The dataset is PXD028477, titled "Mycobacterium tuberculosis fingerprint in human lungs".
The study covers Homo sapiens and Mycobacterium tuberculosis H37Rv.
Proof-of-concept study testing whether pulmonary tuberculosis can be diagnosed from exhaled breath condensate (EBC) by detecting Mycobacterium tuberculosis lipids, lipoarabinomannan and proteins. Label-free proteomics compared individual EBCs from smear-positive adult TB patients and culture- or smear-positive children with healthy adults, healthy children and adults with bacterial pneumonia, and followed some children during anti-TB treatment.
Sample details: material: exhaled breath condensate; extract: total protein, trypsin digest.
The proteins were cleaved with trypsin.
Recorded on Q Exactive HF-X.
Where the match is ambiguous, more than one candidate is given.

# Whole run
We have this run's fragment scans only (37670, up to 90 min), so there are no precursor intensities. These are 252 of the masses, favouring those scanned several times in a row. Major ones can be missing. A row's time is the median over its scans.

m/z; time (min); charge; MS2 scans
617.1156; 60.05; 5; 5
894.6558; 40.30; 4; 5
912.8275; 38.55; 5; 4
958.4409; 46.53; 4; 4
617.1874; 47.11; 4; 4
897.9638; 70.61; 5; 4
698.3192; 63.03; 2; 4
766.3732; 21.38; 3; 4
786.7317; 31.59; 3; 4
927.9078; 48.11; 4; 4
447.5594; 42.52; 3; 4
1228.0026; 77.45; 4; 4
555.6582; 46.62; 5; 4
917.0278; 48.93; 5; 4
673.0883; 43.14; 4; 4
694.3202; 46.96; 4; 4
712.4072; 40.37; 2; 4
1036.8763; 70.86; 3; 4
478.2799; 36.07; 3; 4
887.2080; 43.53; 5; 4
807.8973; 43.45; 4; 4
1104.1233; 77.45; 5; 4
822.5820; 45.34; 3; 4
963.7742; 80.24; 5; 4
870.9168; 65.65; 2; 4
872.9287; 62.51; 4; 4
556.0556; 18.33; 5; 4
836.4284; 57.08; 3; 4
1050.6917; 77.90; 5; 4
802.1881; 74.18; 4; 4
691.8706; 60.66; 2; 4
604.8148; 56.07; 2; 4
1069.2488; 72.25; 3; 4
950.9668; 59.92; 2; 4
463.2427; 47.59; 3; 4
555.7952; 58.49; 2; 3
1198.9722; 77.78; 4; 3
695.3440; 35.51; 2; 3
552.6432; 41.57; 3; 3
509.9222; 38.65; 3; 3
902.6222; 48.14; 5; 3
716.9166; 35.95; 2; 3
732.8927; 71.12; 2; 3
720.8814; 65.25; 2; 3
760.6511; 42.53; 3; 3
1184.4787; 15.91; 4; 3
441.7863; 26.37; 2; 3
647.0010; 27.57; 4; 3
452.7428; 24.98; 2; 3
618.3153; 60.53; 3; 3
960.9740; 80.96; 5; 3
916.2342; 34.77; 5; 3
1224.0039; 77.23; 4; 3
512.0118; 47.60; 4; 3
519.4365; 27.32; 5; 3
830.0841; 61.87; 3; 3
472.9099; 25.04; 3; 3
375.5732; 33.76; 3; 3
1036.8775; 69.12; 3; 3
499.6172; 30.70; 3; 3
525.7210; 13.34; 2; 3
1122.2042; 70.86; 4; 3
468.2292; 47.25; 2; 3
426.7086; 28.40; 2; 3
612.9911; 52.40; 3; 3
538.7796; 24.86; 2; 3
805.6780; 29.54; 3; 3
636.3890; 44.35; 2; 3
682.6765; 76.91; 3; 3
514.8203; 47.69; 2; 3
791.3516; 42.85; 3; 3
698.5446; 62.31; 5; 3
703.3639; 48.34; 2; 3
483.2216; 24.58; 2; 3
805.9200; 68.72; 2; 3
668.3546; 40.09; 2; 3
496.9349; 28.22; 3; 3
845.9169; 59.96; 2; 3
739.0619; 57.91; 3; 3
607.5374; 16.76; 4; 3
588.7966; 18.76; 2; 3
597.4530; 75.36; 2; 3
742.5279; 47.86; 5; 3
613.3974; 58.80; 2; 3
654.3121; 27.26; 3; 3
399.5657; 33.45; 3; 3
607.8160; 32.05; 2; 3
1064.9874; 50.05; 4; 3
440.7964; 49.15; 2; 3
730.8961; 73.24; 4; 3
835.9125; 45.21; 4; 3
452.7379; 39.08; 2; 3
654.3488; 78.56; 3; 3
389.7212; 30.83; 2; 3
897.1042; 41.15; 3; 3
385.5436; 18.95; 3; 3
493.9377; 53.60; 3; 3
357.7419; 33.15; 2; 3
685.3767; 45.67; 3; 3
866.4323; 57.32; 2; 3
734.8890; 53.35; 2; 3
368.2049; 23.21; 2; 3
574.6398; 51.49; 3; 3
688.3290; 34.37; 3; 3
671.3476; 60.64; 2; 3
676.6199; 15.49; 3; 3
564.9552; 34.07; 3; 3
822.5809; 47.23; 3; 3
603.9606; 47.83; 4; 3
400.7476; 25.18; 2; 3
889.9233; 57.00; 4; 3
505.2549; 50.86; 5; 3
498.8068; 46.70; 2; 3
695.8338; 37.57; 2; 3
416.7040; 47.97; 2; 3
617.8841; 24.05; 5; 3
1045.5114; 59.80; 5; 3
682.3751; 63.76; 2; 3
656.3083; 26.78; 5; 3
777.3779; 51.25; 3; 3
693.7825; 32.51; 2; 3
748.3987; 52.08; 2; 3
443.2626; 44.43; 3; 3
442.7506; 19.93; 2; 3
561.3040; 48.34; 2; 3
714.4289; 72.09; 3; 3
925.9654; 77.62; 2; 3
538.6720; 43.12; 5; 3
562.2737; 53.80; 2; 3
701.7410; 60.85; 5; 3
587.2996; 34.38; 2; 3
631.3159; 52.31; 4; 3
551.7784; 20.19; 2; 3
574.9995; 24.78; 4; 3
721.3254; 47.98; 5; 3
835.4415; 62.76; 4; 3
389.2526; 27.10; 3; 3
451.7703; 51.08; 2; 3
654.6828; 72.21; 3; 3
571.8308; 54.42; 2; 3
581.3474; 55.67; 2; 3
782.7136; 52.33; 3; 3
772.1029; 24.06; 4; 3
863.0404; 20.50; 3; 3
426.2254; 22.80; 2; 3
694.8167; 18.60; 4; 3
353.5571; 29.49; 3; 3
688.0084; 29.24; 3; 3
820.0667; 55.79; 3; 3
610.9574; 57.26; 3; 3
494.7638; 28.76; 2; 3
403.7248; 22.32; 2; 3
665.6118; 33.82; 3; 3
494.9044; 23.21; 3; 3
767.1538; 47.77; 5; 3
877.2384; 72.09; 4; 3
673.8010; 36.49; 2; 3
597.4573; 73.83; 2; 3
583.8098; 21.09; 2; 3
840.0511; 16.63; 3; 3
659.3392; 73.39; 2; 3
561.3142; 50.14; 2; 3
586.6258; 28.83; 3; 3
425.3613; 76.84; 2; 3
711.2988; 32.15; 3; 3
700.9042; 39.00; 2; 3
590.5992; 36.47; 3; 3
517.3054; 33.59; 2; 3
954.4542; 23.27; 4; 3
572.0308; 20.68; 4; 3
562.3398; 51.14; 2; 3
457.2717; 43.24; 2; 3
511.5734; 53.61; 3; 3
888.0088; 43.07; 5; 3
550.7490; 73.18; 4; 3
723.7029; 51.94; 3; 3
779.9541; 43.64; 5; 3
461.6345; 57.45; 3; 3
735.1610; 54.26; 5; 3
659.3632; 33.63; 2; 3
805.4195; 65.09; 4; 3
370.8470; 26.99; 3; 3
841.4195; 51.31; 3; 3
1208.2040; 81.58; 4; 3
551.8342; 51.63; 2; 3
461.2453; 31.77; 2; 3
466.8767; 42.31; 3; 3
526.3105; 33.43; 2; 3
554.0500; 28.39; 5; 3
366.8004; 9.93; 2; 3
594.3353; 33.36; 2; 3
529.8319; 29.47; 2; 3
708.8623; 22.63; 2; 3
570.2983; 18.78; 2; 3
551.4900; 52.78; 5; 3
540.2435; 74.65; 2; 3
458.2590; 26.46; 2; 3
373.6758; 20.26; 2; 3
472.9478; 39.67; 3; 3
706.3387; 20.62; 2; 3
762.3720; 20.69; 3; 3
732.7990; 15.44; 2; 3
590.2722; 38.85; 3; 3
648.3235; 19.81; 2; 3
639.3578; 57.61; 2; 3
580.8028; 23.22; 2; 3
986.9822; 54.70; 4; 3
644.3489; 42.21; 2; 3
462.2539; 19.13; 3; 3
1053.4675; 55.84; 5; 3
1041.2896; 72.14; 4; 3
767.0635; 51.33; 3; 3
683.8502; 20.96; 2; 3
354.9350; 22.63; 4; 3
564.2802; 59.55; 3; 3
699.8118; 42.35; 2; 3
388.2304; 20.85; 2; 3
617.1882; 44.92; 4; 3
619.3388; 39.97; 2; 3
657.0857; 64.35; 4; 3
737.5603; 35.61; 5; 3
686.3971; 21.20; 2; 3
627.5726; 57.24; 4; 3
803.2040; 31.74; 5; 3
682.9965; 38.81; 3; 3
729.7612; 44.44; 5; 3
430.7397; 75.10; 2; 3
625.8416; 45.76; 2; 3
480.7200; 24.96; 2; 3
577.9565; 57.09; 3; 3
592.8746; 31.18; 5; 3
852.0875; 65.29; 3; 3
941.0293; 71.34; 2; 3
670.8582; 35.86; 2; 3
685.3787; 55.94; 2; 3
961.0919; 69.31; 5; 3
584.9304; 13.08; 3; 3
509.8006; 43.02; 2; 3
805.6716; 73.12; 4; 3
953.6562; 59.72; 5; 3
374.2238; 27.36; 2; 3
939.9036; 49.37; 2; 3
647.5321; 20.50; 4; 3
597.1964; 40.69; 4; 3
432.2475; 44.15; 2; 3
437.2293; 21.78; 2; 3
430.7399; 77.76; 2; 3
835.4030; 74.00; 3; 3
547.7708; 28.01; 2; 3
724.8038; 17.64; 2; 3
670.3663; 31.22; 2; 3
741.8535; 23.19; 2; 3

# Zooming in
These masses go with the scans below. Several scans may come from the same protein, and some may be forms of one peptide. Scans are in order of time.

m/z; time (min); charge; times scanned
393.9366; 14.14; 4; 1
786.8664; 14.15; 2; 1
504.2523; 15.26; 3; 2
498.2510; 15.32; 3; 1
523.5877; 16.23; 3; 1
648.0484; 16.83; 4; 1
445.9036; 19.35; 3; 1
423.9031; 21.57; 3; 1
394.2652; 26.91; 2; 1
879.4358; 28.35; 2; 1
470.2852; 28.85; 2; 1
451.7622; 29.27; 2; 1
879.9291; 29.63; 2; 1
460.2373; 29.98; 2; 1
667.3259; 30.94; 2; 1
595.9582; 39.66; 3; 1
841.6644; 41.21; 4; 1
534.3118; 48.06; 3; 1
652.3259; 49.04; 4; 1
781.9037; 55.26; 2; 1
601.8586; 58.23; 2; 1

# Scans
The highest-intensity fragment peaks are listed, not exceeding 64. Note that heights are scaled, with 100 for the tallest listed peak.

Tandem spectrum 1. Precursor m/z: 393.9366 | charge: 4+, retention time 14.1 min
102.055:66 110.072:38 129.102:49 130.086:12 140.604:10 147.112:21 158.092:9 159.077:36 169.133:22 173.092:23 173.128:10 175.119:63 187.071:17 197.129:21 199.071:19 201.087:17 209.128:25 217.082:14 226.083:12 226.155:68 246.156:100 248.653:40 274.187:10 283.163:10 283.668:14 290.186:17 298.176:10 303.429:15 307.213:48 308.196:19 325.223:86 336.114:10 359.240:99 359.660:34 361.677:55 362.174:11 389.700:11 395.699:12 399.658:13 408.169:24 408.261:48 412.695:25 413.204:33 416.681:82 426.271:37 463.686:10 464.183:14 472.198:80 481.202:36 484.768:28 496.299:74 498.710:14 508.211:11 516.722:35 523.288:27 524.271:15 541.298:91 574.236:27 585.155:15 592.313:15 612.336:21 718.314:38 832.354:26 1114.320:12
Call: KPVTDAENC(cys)HLAR, probable
Peak assignments: E immonium = 102.055 | H immonium = 110.072 | y1-NH3 = 158.092 | int DA-CO = 159.077 | int PV-CO = 169.133 | int AE-CO = 173.092 | y1 = 175.119 | int DA = 187.071 | int PV = 197.129 | int TD-H2O = 199.071 | int AE = 201.087 | b2-NH3 = 209.128 | int TD = 217.082 | b2 = 226.155 | y2 = 246.156 | y4^2+ = 248.653 | int PVT = 298.176 | b3-H2O = 307.213 | b3-NH3 = 308.196 | b3 = 325.223 | y3 = 359.240 | y5^2+ = 359.660 | y6-NH3^2+ = 408.169 | b4-H2O = 408.261 | int PVTD = 413.204 | y6^2+ = 416.681 | b4 = 426.271 | y7-H2O^2+ = 472.198 | y7^2+ = 481.202 | y4 = 496.299 | y8-NH3^2+ = 508.211 | y8^2+ = 516.722 | b5-H2O = 523.288 | b5-NH3 = 524.271 | b5 = 541.298 | y9^2+ = 574.236 | b6 = 612.336 | y5 = 718.314 | y6 = 832.354

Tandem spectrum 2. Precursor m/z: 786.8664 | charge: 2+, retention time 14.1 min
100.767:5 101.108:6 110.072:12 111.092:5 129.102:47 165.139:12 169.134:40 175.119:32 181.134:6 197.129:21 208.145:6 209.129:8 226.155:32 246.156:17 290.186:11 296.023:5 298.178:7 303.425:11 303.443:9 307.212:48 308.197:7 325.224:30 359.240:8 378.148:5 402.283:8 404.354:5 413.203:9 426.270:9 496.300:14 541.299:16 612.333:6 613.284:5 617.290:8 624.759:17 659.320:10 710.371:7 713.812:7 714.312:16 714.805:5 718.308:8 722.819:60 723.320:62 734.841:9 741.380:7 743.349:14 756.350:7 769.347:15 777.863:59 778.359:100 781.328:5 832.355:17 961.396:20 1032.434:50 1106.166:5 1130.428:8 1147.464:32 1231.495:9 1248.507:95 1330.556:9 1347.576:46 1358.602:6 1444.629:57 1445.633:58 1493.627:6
The same neutral mass as scan 1, in a different charge state and at about the same time. Recurring here: scan 1's b5, b6, y1, y2, y3, y4, y5 and y6.
Call: KPVTDAENC(cys)HLAR, probable
Peak assignments: a1 = 101.108 | H immonium = 110.072 | int PV-CO = 169.134 | y1 = 175.119 | int PV = 197.129 | b2-H2O = 208.145 | b2-NH3 = 209.129 | b2 = 226.155 | y2 = 246.156 | int PVT = 298.178 | b3-H2O = 307.212 | b3-NH3 = 308.197 | b3 = 325.224 | y3 = 359.240 | int PVTD = 413.203 | b4 = 426.270 | y4 = 496.300 | b5 = 541.299 | b6 = 612.333 | int PVTDAE = 613.284 | y10^2+ = 624.759 | y12-H2O^2+ = 713.812 | y12-NH3^2+ = 714.312 | y5 = 718.308 | y12^2+ = 722.819 | y12^2+ 13C = 723.320 | b7 = 741.380 | parent-H2O^2+ = 777.863 | parent-NH3^2+ = 778.359 | y6 = 832.355 | y7 = 961.396 | y8 = 1032.434 | y9-NH3 = 1130.428 | y9 = 1147.464 | y10 = 1248.507 | y11-NH3 = 1330.556 | y11 = 1347.576 | y12 = 1444.629 | y12 13C = 1445.633

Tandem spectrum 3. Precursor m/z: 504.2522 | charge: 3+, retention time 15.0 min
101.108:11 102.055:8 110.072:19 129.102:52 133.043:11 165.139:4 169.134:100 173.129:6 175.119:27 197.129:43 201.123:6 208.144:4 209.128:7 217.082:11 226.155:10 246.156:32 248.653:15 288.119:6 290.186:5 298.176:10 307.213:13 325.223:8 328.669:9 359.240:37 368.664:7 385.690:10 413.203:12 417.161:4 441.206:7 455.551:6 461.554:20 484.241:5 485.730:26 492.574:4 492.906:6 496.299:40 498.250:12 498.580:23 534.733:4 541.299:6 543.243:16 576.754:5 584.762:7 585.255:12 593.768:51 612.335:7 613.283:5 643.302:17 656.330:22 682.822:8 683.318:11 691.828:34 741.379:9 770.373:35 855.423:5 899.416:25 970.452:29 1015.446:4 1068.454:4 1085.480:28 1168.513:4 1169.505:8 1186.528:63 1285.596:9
Relative to scan 1, this peptide measures about 61.98 Da lighter. The peaks in common include scan 1's b3, b5, b6, y1, y2, y3, y4 and y4^2+. Moved by the same mass, divided by the ion's charge: scan 1's y5 to 656.330, y5^2+ to 328.669, y6 to 770.373, y6^2+ to 385.690, y8^2+ to 485.730.
Call: KPVTDAENC(cam)HLAR, secure
Peak assignments: a1 = 101.108 | E immonium = 102.055 | H immonium = 110.072 | C(cam) immonium = 133.043 | int PV-CO = 169.134 | int VT-CO = 173.129 | y1 = 175.119 | int PV = 197.129 | int VT = 201.123 | b2-H2O = 208.144 | b2-NH3 = 209.128 | int TD = 217.082 | b2 = 226.155 | y2 = 246.156 | y4^2+ = 248.653 | int TDA = 288.119 | int PVT = 298.176 | b3-H2O = 307.213 | b3 = 325.223 | y5^2+ = 328.669 | y3 = 359.240 | y6^2+ = 385.690 | int PVTD = 413.203 | int TDAE = 417.161 | y7-H2O^2+ = 441.206 | y12^3+ = 461.554 | int PVTDA = 484.241 | y8^2+ = 485.730 | y4 = 496.299 | parent-H2O^3+ = 498.250 | parent-NH3^3+ = 498.580 | y9-NH3^2+ = 534.733 | b5 = 541.299 | y9^2+ = 543.243 | b10^2+ = 576.754 | y10-H2O^2+ = 584.762 | y10-NH3^2+ = 585.255 | y10^2+ = 593.768 | b6 = 612.335 | int PVTDAE = 613.283 | y11^2+ = 643.302 | y5 = 656.330 | y12-H2O^2+ = 682.822 | y12-NH3^2+ = 683.318 | y12^2+ = 691.828 | b7 = 741.379 | y6 = 770.373 | b8 = 855.423 | y7 = 899.416 | y8 = 970.452 | b9 = 1015.446 | y9-NH3 = 1068.454 | y9 = 1085.480 | y10-H2O = 1168.513 | y10-NH3 = 1169.505 | y10 = 1186.528 | y11 = 1285.596

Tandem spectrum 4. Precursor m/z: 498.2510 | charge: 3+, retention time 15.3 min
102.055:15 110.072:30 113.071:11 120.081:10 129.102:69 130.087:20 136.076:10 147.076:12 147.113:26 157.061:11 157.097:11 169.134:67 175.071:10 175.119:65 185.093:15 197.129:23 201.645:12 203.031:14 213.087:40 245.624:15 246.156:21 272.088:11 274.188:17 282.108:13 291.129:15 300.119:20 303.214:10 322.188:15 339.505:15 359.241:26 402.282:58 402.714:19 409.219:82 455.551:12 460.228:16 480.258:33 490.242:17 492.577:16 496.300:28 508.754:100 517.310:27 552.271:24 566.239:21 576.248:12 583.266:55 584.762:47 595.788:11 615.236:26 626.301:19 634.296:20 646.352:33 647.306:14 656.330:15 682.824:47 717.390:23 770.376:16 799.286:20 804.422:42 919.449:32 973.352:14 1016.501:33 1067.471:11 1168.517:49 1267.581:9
Relative to scan 3, the neutral mass is about 18.00 Da lighter. Shared peaks include that scan's y1, y2, y3, y4, y5 and y6. Shifted by that mass, divided by the ion's charge: scan 3's y9 to 1067.471, y10 to 1168.517, y10^2+ to 584.762, y11 to 1267.581, y11^2+ to 634.296.
Call: KPVTD(-h2o)AENC(cam)HLAR, uncertain; KPVTDAE(-h2o)NC(cam)HLAR, outside chance
Peak assignments, assuming the first: E immonium = 102.055 | H immonium = 110.072 | y1 = 175.119 | y2 = 246.156 | int HLA = 322.188 | y3 = 359.241 | y12^3+ = 455.551 | parent-NH3^3+ = 492.577 | y4 = 496.300 | y10-NH3^2+ = 576.248 | y10^2+ = 584.762 | y11^2+ = 634.296 | y5 = 656.330 | y12^2+ = 682.824 | y6 = 770.376 | y9 = 1067.471 | y10 = 1168.517 | y11 = 1267.581

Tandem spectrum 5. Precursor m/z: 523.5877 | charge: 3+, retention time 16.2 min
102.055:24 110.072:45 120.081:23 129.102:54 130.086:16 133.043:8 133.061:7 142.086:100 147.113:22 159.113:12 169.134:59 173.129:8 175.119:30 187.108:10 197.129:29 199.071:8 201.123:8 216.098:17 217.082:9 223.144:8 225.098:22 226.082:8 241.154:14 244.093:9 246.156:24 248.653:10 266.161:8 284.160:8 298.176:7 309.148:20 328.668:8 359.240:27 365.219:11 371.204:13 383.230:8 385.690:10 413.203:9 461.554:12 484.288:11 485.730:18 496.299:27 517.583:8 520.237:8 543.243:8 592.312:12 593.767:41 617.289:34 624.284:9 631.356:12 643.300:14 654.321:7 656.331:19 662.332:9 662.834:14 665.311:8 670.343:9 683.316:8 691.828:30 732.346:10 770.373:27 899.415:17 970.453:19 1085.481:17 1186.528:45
Relative to scan 3, the neutral mass is about 58.01 Da heavier. The peaks in common include that scan's y8^2+, y9, y9^2+, y10, y10^2+, y11^2+, y12^2+ and y12^3+. Moved by the same mass: scan 3's b2 to 284.160, b3 to 383.230, b6 to 670.343.
Call: K(cm)PVTDAENC(cam)HLAR, favoured
Peak assignments: E immonium = 102.055 | H immonium = 110.072 | C(cam) immonium = 133.043 | a1 = 159.113 | int PV-CO = 169.134 | int VT-CO = 173.129 | y1 = 175.119 | int PV = 197.129 | int TD-H2O = 199.071 | int VT = 201.123 | int EN-CO = 216.098 | int TD = 217.082 | int EN-H2O = 226.082 | int EN = 244.093 | y2 = 246.156 | y4^2+ = 248.653 | b2 = 284.160 | int PVT = 298.176 | y5^2+ = 328.668 | y3 = 359.240 | b3-H2O = 365.219 | b3 = 383.230 | y6^2+ = 385.690 | int PVTD = 413.203 | y12^3+ = 461.554 | y8^2+ = 485.730 | y4 = 496.299 | parent-H2O^3+ = 517.583 | y9^2+ = 543.243 | y10^2+ = 593.767 | y11^2+ = 643.300 | y5 = 656.331 | b6 = 670.343 | y12-NH3^2+ = 683.316 | y12^2+ = 691.828 | y6 = 770.373 | y7 = 899.415 | y8 = 970.453 | y9 = 1085.481 | y10 = 1186.528

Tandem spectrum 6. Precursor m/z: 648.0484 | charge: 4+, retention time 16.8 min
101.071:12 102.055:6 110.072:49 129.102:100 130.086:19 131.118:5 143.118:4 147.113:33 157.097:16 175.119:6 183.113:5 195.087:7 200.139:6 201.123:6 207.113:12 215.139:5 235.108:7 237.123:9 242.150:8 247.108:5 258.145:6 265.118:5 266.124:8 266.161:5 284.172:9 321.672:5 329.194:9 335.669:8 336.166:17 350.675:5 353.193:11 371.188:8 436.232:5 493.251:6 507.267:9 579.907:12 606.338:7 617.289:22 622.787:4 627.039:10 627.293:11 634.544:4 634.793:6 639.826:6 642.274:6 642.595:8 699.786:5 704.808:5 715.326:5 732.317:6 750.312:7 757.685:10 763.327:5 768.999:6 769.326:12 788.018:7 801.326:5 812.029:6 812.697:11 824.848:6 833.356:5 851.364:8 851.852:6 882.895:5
Call: AGVLQGHAVQETDDTSHQEAAC(cam)HK, probable
Peak assignments: a2 = 101.071 | E immonium = 102.055 | H immonium = 110.072 | y1-H2O = 129.102 | y1-NH3 = 130.086 | y1 = 147.113 | a3 = 200.139 | int GHA = 266.124 | y2-H2O = 266.161 | y2 = 284.172 | int LQGH = 436.232 | y11^2+ = 642.274 | y12^2+ = 699.786 | y6 = 715.326 | y13^2+ = 750.312 | y21^3+ = 788.018

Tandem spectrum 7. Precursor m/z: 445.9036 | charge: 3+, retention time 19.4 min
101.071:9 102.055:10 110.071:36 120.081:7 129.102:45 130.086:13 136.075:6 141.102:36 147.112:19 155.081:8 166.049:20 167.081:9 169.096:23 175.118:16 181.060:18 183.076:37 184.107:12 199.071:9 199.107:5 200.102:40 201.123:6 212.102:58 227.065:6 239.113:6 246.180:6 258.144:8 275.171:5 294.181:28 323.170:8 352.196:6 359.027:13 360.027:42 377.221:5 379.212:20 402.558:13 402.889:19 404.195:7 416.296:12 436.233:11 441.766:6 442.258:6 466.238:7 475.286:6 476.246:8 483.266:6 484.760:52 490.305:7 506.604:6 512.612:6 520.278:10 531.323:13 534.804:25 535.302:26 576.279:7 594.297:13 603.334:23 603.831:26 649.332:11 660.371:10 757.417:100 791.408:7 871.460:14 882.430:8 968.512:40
Call: AQPAPNPEDLKR, secure
Peak assignments: Q immonium = 101.071 | E immonium = 102.055 | y1 = 175.118 | b2-NH3 = 183.076 | b2 = 200.102 | y6^2+ = 379.212 | y3 = 416.296 | y7^2+ = 436.233 | y8-NH3^2+ = 476.246 | y8^2+ = 484.760 | y9^2+ = 520.278 | y4 = 531.323 | y5 = 660.371 | y6 = 757.417 | y7 = 871.460 | y8 = 968.512

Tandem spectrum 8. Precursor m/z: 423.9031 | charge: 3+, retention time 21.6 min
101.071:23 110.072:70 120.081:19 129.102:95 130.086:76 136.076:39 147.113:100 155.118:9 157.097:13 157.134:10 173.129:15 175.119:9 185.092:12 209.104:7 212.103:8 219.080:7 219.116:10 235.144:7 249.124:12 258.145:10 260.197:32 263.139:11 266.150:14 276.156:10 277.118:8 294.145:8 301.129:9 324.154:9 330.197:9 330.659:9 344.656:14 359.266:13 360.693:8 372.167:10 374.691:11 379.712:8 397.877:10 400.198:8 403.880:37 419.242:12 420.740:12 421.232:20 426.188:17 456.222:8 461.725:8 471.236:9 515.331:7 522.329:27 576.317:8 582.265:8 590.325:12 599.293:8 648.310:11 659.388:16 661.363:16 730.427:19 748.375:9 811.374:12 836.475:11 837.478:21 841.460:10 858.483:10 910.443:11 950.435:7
Call: T(-h2o)QTVQAHYVLK, favoured; TQT(-h2o)VQAHYVLK, outside chance
Peak assignments, assuming the first: Q immonium = 101.071 | H immonium = 110.072 | y1-H2O = 129.102 | y1-NH3 = 130.086 | Y immonium = 136.076 | y1 = 147.113 | int AH = 209.104 | b2 = 212.103 | int YV-CO = 235.144 | y2 = 260.197 | int YV = 263.139 | int HY = 301.129 | y5^2+ = 330.197 | y3 = 359.266 | int AHY = 372.167 | b7^2+ = 374.691 | int HYV = 400.198 | y7-NH3^2+ = 421.232 | b8^2+ = 456.222 | int AHYV = 471.236 | y4 = 522.329 | y5 = 659.388 | y6 = 730.427 | b7 = 748.375 | y7-NH3 = 841.460 | y7 = 858.483

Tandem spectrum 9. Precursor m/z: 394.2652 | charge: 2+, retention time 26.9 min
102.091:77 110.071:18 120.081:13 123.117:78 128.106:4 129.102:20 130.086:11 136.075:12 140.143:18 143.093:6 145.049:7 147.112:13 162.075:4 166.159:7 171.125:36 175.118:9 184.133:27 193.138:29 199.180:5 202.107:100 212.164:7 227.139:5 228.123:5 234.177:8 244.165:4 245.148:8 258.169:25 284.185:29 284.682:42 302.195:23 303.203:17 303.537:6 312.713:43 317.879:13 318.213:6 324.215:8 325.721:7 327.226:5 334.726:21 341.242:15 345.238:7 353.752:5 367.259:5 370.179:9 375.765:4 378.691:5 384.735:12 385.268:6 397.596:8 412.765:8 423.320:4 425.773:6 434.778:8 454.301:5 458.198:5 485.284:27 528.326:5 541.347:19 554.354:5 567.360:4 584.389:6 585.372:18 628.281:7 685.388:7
Call: unknown

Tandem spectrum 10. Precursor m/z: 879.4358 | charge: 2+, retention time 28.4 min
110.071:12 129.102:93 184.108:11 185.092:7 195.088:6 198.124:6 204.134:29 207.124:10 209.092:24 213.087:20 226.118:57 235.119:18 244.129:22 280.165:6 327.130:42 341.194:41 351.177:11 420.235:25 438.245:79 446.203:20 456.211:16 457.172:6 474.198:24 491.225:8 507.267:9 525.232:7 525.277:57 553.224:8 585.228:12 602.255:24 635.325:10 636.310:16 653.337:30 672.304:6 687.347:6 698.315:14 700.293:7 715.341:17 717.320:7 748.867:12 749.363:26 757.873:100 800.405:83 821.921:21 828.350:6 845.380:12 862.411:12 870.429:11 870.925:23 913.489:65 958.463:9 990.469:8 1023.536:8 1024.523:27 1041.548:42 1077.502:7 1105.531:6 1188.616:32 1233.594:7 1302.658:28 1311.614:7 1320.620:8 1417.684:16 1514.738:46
Call: DKPDNFQLFQSPHGK, secure
Peak assignments: H immonium = 110.071 | y1-H2O = 129.102 | int SP = 185.092 | int HG = 195.088 | y2 = 204.134 | int PH-CO = 207.124 | int PD = 213.087 | b2-H2O = 226.118 | int PH = 235.119 | b2 = 244.129 | int PDN = 327.130 | y3 = 341.194 | y4-H2O = 420.235 | y4 = 438.245 | b4 = 456.211 | int PDNF = 474.198 | y5-H2O = 507.267 | y5 = 525.277 | b5-NH3 = 553.224 | int PDNFQ = 602.255 | y6-H2O = 635.325 | y6-NH3 = 636.310 | y6 = 653.337 | b6-NH3 = 700.293 | int PDNFQL = 715.341 | b6 = 717.320 | y13-H2O^2+ = 748.867 | y13-NH3^2+ = 749.363 | y13^2+ = 757.873 | y7 = 800.405 | y14^2+ = 821.921 | b7-NH3 = 828.350 | b7 = 845.380 | parent-H2O^2+ = 870.429 | parent-NH3^2+ = 870.925 | y8 = 913.489 | b8 = 958.463 | y9-H2O = 1023.536 | y9-NH3 = 1024.523 | y9 = 1041.548 | b9 = 1105.531 | y10 = 1188.616 | b10 = 1233.594 | y11 = 1302.658 | b11 = 1320.620 | b12 = 1417.684 | y13 = 1514.738

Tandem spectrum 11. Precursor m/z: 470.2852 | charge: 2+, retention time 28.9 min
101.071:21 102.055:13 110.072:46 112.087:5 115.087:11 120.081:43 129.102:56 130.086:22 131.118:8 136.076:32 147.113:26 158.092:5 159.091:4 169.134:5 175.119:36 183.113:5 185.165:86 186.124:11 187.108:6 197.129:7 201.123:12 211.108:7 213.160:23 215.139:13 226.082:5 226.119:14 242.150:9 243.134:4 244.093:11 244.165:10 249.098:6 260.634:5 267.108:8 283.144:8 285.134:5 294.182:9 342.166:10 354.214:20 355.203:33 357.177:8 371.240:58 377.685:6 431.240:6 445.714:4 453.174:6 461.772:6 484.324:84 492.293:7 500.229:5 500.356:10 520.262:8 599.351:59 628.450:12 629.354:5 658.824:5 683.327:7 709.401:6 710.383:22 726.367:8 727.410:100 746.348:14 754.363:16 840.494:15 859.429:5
Call: VLQDIPVR, secure
Peak assignments: Q immonium = 101.071 | R-NH3 immonium = 112.087 | y1-NH3 = 158.092 | int PV-CO = 169.134 | y1 = 175.119 | a2 = 185.165 | int PV = 197.129 | b2 = 213.160 | int LQ = 242.150 | int QD = 244.093 | y3-NH3 = 354.214 | y6-H2O^2+ = 355.203 | int LQD = 357.177 | y3 = 371.240 | parent-NH3^2+ = 461.772 | y4 = 484.324 | y5 = 599.351 | y6-H2O = 709.401 | y6-NH3 = 710.383 | y6 = 727.410 | y7 = 840.494

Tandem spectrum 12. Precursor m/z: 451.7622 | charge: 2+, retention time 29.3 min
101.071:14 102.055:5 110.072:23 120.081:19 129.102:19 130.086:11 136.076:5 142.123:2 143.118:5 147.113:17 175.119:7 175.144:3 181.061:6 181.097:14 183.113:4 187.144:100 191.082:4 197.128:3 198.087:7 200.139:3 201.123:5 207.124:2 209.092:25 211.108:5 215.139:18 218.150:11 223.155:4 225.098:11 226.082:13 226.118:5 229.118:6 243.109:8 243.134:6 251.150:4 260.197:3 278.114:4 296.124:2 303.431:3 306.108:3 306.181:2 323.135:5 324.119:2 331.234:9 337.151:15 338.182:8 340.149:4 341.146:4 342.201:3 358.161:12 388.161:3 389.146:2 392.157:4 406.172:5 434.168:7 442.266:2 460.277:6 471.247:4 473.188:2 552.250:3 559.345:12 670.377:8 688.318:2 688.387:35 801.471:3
Call: TLEVEIAK, uncertain; TLEVELAK, uncertain
Protein: Plasmalemma vesicle-associated protein (PLVAP, Q9BX97)
Peak assignments, assuming the first: E immonium = 102.055 | y1-H2O = 129.102 | y1-NH3 = 130.086 | y1 = 147.113 | a2 = 187.144 | b2-H2O = 197.128 | y2-H2O = 200.139 | y2-NH3 = 201.123 | int EV-H2O = 211.108 | b2 = 215.139 | y2 = 218.150 | int EV = 229.118 | int LE = 243.134 | y3 = 331.234 | int EVE-H2O = 340.149 | int LEV = 342.201 | int EVE = 358.161 | y4-H2O = 442.266 | y4 = 460.277 | int LEVE = 471.247 | y5 = 559.345 | y6-H2O = 670.377 | y6 = 688.387 | y7 = 801.471

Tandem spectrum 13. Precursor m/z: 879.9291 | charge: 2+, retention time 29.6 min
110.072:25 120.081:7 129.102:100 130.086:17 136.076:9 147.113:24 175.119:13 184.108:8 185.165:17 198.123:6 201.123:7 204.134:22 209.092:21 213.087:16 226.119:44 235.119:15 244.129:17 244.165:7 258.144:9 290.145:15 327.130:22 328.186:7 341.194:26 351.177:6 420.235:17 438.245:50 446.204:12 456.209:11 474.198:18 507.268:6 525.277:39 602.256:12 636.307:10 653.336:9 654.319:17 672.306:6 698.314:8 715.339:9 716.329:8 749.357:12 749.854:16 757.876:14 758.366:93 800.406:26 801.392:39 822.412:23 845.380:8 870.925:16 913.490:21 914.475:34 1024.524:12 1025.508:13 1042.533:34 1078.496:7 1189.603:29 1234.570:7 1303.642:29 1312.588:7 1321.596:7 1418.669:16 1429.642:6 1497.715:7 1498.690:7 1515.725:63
Against scan 10, the neutral mass is about 0.99 Da heavier. Recurring here: scan 10's b2, b4, b7, y2, y3, y4 and y5. Shifted by that mass: scan 10's b10 to 1234.570, b11 to 1321.596, b12 to 1418.669, y6 to 654.319, y7 to 801.392.
Call: DKPDNFQLFQ(deam)SPHGK, probable
Peak assignments: H immonium = 110.072 | F immonium = 120.081 | y1-H2O = 129.102 | y1-NH3 = 130.086 | y1 = 147.113 | y2 = 204.134 | int PD = 213.087 | b2-H2O = 226.119 | int PH = 235.119 | b2 = 244.129 | int PDN = 327.130 | y3 = 341.194 | y4-H2O = 420.235 | y4 = 438.245 | b4 = 456.209 | int PDNF = 474.198 | y5-H2O = 507.268 | y5 = 525.277 | int PDNFQ = 602.256 | y6-H2O = 636.307 | y6 = 654.319 | int PDNFQL = 715.339 | y13-H2O^2+ = 749.357 | y13-NH3^2+ = 749.854 | y13^2+ = 758.366 | y7 = 801.392 | y14^2+ = 822.412 | b7 = 845.380 | parent-H2O^2+ = 870.925 | y8 = 914.475 | y9-H2O = 1024.524 | y9-NH3 = 1025.508 | y9 = 1042.533 | y10 = 1189.603 | b10 = 1234.570 | y11 = 1303.642 | b11 = 1321.596 | b12 = 1418.669 | y13-H2O = 1497.715 | y13-NH3 = 1498.690 | y13 = 1515.725

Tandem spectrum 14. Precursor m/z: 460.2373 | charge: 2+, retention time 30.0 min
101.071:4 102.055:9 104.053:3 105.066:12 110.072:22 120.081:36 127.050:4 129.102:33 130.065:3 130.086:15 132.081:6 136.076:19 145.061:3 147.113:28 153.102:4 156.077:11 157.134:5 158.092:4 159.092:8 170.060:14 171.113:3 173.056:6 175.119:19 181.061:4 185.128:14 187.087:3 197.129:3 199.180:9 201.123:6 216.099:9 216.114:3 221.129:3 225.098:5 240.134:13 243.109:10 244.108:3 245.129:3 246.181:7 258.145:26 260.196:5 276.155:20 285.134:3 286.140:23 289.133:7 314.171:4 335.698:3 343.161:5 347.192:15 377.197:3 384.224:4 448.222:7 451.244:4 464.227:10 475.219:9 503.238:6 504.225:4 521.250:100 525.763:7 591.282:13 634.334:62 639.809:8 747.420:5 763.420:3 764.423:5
Call: GDILGSAMR, secure
Peak assignments: M immonium = 104.053 | a2 = 145.061 | y1-NH3 = 158.092 | b2 = 173.056 | y1 = 175.119 | int GSA = 216.099 | a3 = 258.145 | b3 = 286.140 | y2-NH3 = 289.133 | y3 = 377.197 | y4 = 464.227 | y5-H2O = 503.238 | y5-NH3 = 504.225 | y5 = 521.250 | y6 = 634.334 | y7 = 747.420

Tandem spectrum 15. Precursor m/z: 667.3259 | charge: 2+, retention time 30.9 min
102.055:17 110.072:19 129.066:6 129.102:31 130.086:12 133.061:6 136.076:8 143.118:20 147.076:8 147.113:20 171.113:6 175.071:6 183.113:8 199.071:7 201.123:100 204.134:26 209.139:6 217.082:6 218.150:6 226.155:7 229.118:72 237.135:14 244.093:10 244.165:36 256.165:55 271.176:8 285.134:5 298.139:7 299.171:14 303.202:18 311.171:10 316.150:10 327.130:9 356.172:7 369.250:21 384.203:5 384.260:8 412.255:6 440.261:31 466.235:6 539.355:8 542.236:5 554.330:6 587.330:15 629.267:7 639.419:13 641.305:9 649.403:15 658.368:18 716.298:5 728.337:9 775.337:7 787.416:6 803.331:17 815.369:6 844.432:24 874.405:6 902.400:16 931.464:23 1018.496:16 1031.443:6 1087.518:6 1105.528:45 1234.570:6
Call: VESSSGEAFHVGK, secure
Peak assignments: E immonium = 102.055 | H immonium = 110.072 | y1-H2O = 129.102 | y1-NH3 = 130.086 | int SS-CO = 147.076 | y1 = 147.113 | int SS = 175.071 | int ES-H2O = 199.071 | a2 = 201.123 | y2 = 204.134 | int HV-CO = 209.139 | int ES = 217.082 | b2 = 229.118 | int HV = 237.135 | int FH = 285.134 | b3-H2O = 298.139 | y3 = 303.202 | b3 = 316.150 | int AFH = 356.172 | int FHV = 384.203 | y4 = 440.261 | y9^2+ = 466.235 | y5 = 587.330 | y6 = 658.368 | y7 = 787.416 | y8 = 844.432 | y9 = 931.464 | y10 = 1018.496 | b10 = 1031.443 | y11-H2O = 1087.518 | y11 = 1105.528 | y12 = 1234.570

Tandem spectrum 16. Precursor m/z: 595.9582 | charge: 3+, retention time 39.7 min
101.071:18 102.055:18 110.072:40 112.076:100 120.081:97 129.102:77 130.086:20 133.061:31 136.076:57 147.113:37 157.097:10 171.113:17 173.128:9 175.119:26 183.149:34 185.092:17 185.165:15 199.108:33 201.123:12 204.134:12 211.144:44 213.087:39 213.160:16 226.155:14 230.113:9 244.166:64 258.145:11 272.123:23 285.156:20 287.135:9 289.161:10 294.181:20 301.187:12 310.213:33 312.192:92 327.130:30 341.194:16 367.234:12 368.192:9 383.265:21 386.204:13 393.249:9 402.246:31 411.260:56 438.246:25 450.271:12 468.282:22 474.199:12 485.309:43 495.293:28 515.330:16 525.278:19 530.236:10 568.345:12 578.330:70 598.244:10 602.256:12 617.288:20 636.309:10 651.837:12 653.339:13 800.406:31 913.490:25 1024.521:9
Compared with scan 10, the neutral mass is about 28.00 Da heavier. The peaks in common include scan 10's y2, y3, y4, y5, y6, y7 and y8. Moved by the same mass: that scan's b2 to 272.123.
Call: (fo)-DKPDNFQLFQSPHGK, probable; DK(fo)PDNFQLFQSPHGK, outside chance
Peak assignments, assuming the first: Q immonium = 101.071 | H immonium = 110.072 | F immonium = 120.081 | y1-H2O = 129.102 | y1-NH3 = 130.086 | y1 = 147.113 | b3^2+ = 185.092 | y2 = 204.134 | b2 = 272.123 | int PDN = 327.130 | y3 = 341.194 | y4 = 438.246 | int PDNF = 474.199 | y5 = 525.278 | b5 = 598.244 | int PDNFQ = 602.256 | y6-NH3 = 636.309 | y11^2+ = 651.837 | y6 = 653.339 | y7 = 800.406 | y8 = 913.490 | y9-NH3 = 1024.521

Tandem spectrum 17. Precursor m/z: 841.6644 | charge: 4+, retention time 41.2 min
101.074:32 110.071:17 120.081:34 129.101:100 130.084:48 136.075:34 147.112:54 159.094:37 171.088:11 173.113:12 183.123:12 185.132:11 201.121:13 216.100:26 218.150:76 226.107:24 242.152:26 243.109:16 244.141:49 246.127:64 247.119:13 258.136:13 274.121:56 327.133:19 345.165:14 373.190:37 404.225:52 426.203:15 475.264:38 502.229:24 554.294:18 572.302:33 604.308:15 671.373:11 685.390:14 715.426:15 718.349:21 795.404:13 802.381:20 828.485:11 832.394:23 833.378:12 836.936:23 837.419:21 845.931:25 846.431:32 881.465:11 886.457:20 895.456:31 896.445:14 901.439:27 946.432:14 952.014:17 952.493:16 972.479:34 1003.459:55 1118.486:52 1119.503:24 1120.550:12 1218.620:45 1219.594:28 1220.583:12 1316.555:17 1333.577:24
Call: C(cam)LVEKGDVAFVKDQTVIQNTDGNNNEAWAK, secure
Peak assignments: F immonium = 120.081 | y1-H2O = 129.101 | y1-NH3 = 130.084 | y1 = 147.112 | W immonium = 159.094 | y2-NH3 = 201.121 | int NT = 216.100 | y2 = 218.150 | int QN = 243.109 | a2 = 246.127 | b2 = 274.121 | b3 = 373.190 | y3 = 404.225 | y4 = 475.264 | b4 = 502.229 | y5 = 604.308 | y6 = 718.349 | b14^2+ = 795.404 | b7 = 802.381 | y7 = 832.394 | b15^2+ = 845.931 | b15^2+ 13C = 846.431 | b16-H2O^2+ = 886.457 | b16^2+ = 895.456 | b8 = 901.439 | y8 = 946.432 | b17^2+ = 952.014 | b9 = 972.479 | y9 = 1003.459 | y10 = 1118.486 | b11 = 1218.620 | y12-NH3 = 1316.555 | y12 = 1333.577

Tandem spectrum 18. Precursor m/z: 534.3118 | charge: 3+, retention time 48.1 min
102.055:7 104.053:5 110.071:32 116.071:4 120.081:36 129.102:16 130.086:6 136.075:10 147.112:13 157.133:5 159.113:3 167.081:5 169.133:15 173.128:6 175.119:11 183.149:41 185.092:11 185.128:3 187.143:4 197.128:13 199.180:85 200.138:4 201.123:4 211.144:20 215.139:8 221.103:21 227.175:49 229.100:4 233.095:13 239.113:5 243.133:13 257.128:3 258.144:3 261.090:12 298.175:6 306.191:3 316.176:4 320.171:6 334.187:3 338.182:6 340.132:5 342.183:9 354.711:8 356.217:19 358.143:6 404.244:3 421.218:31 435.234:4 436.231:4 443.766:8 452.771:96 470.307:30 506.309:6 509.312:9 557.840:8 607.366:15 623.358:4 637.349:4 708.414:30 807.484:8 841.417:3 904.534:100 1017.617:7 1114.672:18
Call: LLEMPLPVTHPVVR, secure
Peak assignments: E immonium = 102.055 | M immonium = 104.053 | H immonium = 110.071 | int PV-CO = 169.133 | int VT-CO = 173.128 | y1 = 175.119 | int PL-CO = 183.149 | int PV = 197.128 | a2 = 199.180 | int VT = 201.123 | int PL = 211.144 | int LE-CO = 215.139 | int TH-H2O = 221.103 | b2 = 227.175 | int MP = 229.100 | int EM-CO = 233.095 | int TH = 239.113 | int LE = 243.133 | int EM = 261.090 | int PVT = 298.175 | int VTH-H2O = 320.171 | int HPV = 334.187 | int VTH = 338.182 | int EMP-H2O = 340.132 | int MPL = 342.183 | y6^2+ = 354.711 | b3 = 356.217 | int EMP = 358.143 | y7^2+ = 404.244 | int PVTH = 435.234 | y8-H2O^2+ = 443.766 | y8^2+ = 452.771 | y4 = 470.307 | y9^2+ = 509.312 | y10^2+ = 557.840 | y5 = 607.366 | y11^2+ = 623.358 | y6 = 708.414 | y7 = 807.484 | y8 = 904.534 | y9 = 1017.617 | y10 = 1114.672

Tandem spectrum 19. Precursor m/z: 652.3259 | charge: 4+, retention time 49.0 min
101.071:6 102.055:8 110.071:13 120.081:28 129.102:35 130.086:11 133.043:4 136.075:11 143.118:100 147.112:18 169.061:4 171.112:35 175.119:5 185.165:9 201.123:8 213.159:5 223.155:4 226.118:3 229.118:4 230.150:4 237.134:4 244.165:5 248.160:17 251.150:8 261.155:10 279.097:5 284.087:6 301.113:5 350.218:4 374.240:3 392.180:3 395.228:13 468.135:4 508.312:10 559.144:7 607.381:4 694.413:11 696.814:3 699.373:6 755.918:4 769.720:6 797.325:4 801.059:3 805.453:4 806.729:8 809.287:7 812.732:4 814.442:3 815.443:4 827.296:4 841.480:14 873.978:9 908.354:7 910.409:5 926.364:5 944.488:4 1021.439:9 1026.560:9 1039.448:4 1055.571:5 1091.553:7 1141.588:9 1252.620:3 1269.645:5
Call: AVEGDC(cam)DIHVLKQDGQFSVLFTK, secure
Peak assignments: Q immonium = 101.071 | E immonium = 102.055 | H immonium = 110.071 | F immonium = 120.081 | y1-H2O = 129.102 | y1-NH3 = 130.086 | C(cam) immonium = 133.043 | a2 = 143.118 | y1 = 147.112 | b2 = 171.112 | int VL-CO = 185.165 | int VE-CO = 201.123 | int VL = 213.159 | int IH-CO = 223.155 | int VE = 229.118 | y2-H2O = 230.150 | int HV = 237.134 | y2 = 248.160 | int IH = 251.150 | int QDG = 301.113 | int IHV = 350.218 | y3 = 395.228 | y4 = 508.312 | y5 = 607.381 | y6 = 694.413 | y12^2+ = 699.373 | y13^2+ = 755.918 | y20^3+ = 769.720 | y14^2+ = 805.453 | y21^3+ = 812.732 | y7 = 841.480 | y15^2+ = 873.978 | y9 = 1026.560 | y10 = 1141.588 | y11-NH3 = 1252.620 | y11 = 1269.645

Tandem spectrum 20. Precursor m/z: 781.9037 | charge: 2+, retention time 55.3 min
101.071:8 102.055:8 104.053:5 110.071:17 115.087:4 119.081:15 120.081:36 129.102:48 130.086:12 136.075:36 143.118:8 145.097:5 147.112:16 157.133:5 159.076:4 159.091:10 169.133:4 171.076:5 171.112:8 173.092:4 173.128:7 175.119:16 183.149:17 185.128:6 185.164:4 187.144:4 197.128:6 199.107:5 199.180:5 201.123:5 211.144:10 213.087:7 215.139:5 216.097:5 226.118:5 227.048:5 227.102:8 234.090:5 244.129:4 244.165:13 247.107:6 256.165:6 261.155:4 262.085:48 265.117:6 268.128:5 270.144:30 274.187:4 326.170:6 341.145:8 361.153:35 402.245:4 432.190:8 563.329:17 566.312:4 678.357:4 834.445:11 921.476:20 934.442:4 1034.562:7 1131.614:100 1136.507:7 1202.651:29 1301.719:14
Call: TC(cam)VAPLSGVDFQLR, secure
Peak assignments: Q immonium = 101.071 | F immonium = 120.081 | int VA-CO = 143.118 | int VA = 171.112 | int LS-CO = 173.128 | y1 = 175.119 | int PL-CO = 183.149 | int LS = 201.123 | int PL = 211.144 | int SGV-H2O = 226.118 | a2 = 234.090 | int SGV = 244.129 | b2 = 262.085 | b3 = 361.153 | b4 = 432.190 | y4 = 563.329 | y10^2+ = 566.312 | y5 = 678.357 | y7 = 834.445 | y8 = 921.476 | y9 = 1034.562 | y10 = 1131.614 | y11 = 1202.651 | y12 = 1301.719

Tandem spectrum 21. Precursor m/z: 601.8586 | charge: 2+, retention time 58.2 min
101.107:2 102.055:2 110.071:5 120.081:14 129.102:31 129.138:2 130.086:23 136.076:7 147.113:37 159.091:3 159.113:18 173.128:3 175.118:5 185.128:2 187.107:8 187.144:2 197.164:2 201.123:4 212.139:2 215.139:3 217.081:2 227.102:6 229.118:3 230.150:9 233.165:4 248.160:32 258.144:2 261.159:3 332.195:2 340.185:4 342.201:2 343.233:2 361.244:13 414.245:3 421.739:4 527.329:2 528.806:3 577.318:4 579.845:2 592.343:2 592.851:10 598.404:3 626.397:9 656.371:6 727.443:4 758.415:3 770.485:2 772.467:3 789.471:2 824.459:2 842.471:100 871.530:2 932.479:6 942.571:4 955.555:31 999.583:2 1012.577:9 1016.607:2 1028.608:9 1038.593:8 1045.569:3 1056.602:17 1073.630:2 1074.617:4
Call: ISGRILSTVEK, secure
Protein: Neurobeachin-like protein 1 (NBEAL1, Q6ZS30)
Peak assignments: K immonium = 101.107 | E immonium = 102.055 | y1-H2O = 129.102 | y1-NH3 = 130.086 | y1 = 147.113 | a2 = 173.128 | b2 = 201.123 | a3 = 230.150 | b3 = 258.144 | b4 = 414.245 | b5 = 527.329 | b10^2+ = 528.806 | parent-H2O^2+ = 592.851 | b7 = 727.443 | y7 = 789.471 | a10 = 1028.608 | b10-H2O = 1038.593 | b10 = 1056.602

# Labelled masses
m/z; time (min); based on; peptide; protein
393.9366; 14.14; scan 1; KPVTDAENC(cys)HLAR; -
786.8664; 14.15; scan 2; KPVTDAENC(cys)HLAR; -
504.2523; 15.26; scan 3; KPVTDAENC(cam)HLAR; -
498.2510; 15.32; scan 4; KPVTD(-h2o)AENC(cam)HLAR (site uncertain); -
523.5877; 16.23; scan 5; K(cm)PVTDAENC(cam)HLAR (uncertain); -
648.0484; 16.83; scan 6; AGVLQGHAVQETDDTSHQEAAC(cam)HK; -
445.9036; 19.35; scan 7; AQPAPNPEDLKR; -
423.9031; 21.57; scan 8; T(-h2o)QTVQAHYVLK (site uncertain); -
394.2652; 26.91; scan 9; unassigned; -
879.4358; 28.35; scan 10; DKPDNFQLFQSPHGK; -
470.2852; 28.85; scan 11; VLQDIPVR; -
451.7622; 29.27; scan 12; TLEVEIAK (I or L uncertain); PLVAP
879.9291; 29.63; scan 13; DKPDNFQLFQ(deam)SPHGK; -
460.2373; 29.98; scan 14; GDILGSAMR; -
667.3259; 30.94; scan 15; VESSSGEAFHVGK; -
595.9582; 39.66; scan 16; (fo)-DKPDNFQLFQSPHGK (site uncertain); -
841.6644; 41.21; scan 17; C(cam)LVEKGDVAFVKDQTVIQNTDGNNNEAWAK; -
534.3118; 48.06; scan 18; LLEMPLPVTHPVVR; -
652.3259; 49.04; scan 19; AVEGDC(cam)DIHVLKQDGQFSVLFTK; -
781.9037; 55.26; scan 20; TC(cam)VAPLSGVDFQLR; -
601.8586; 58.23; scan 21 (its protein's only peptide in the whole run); ISGRILSTVEK; NBEAL1 (rests on one peptide)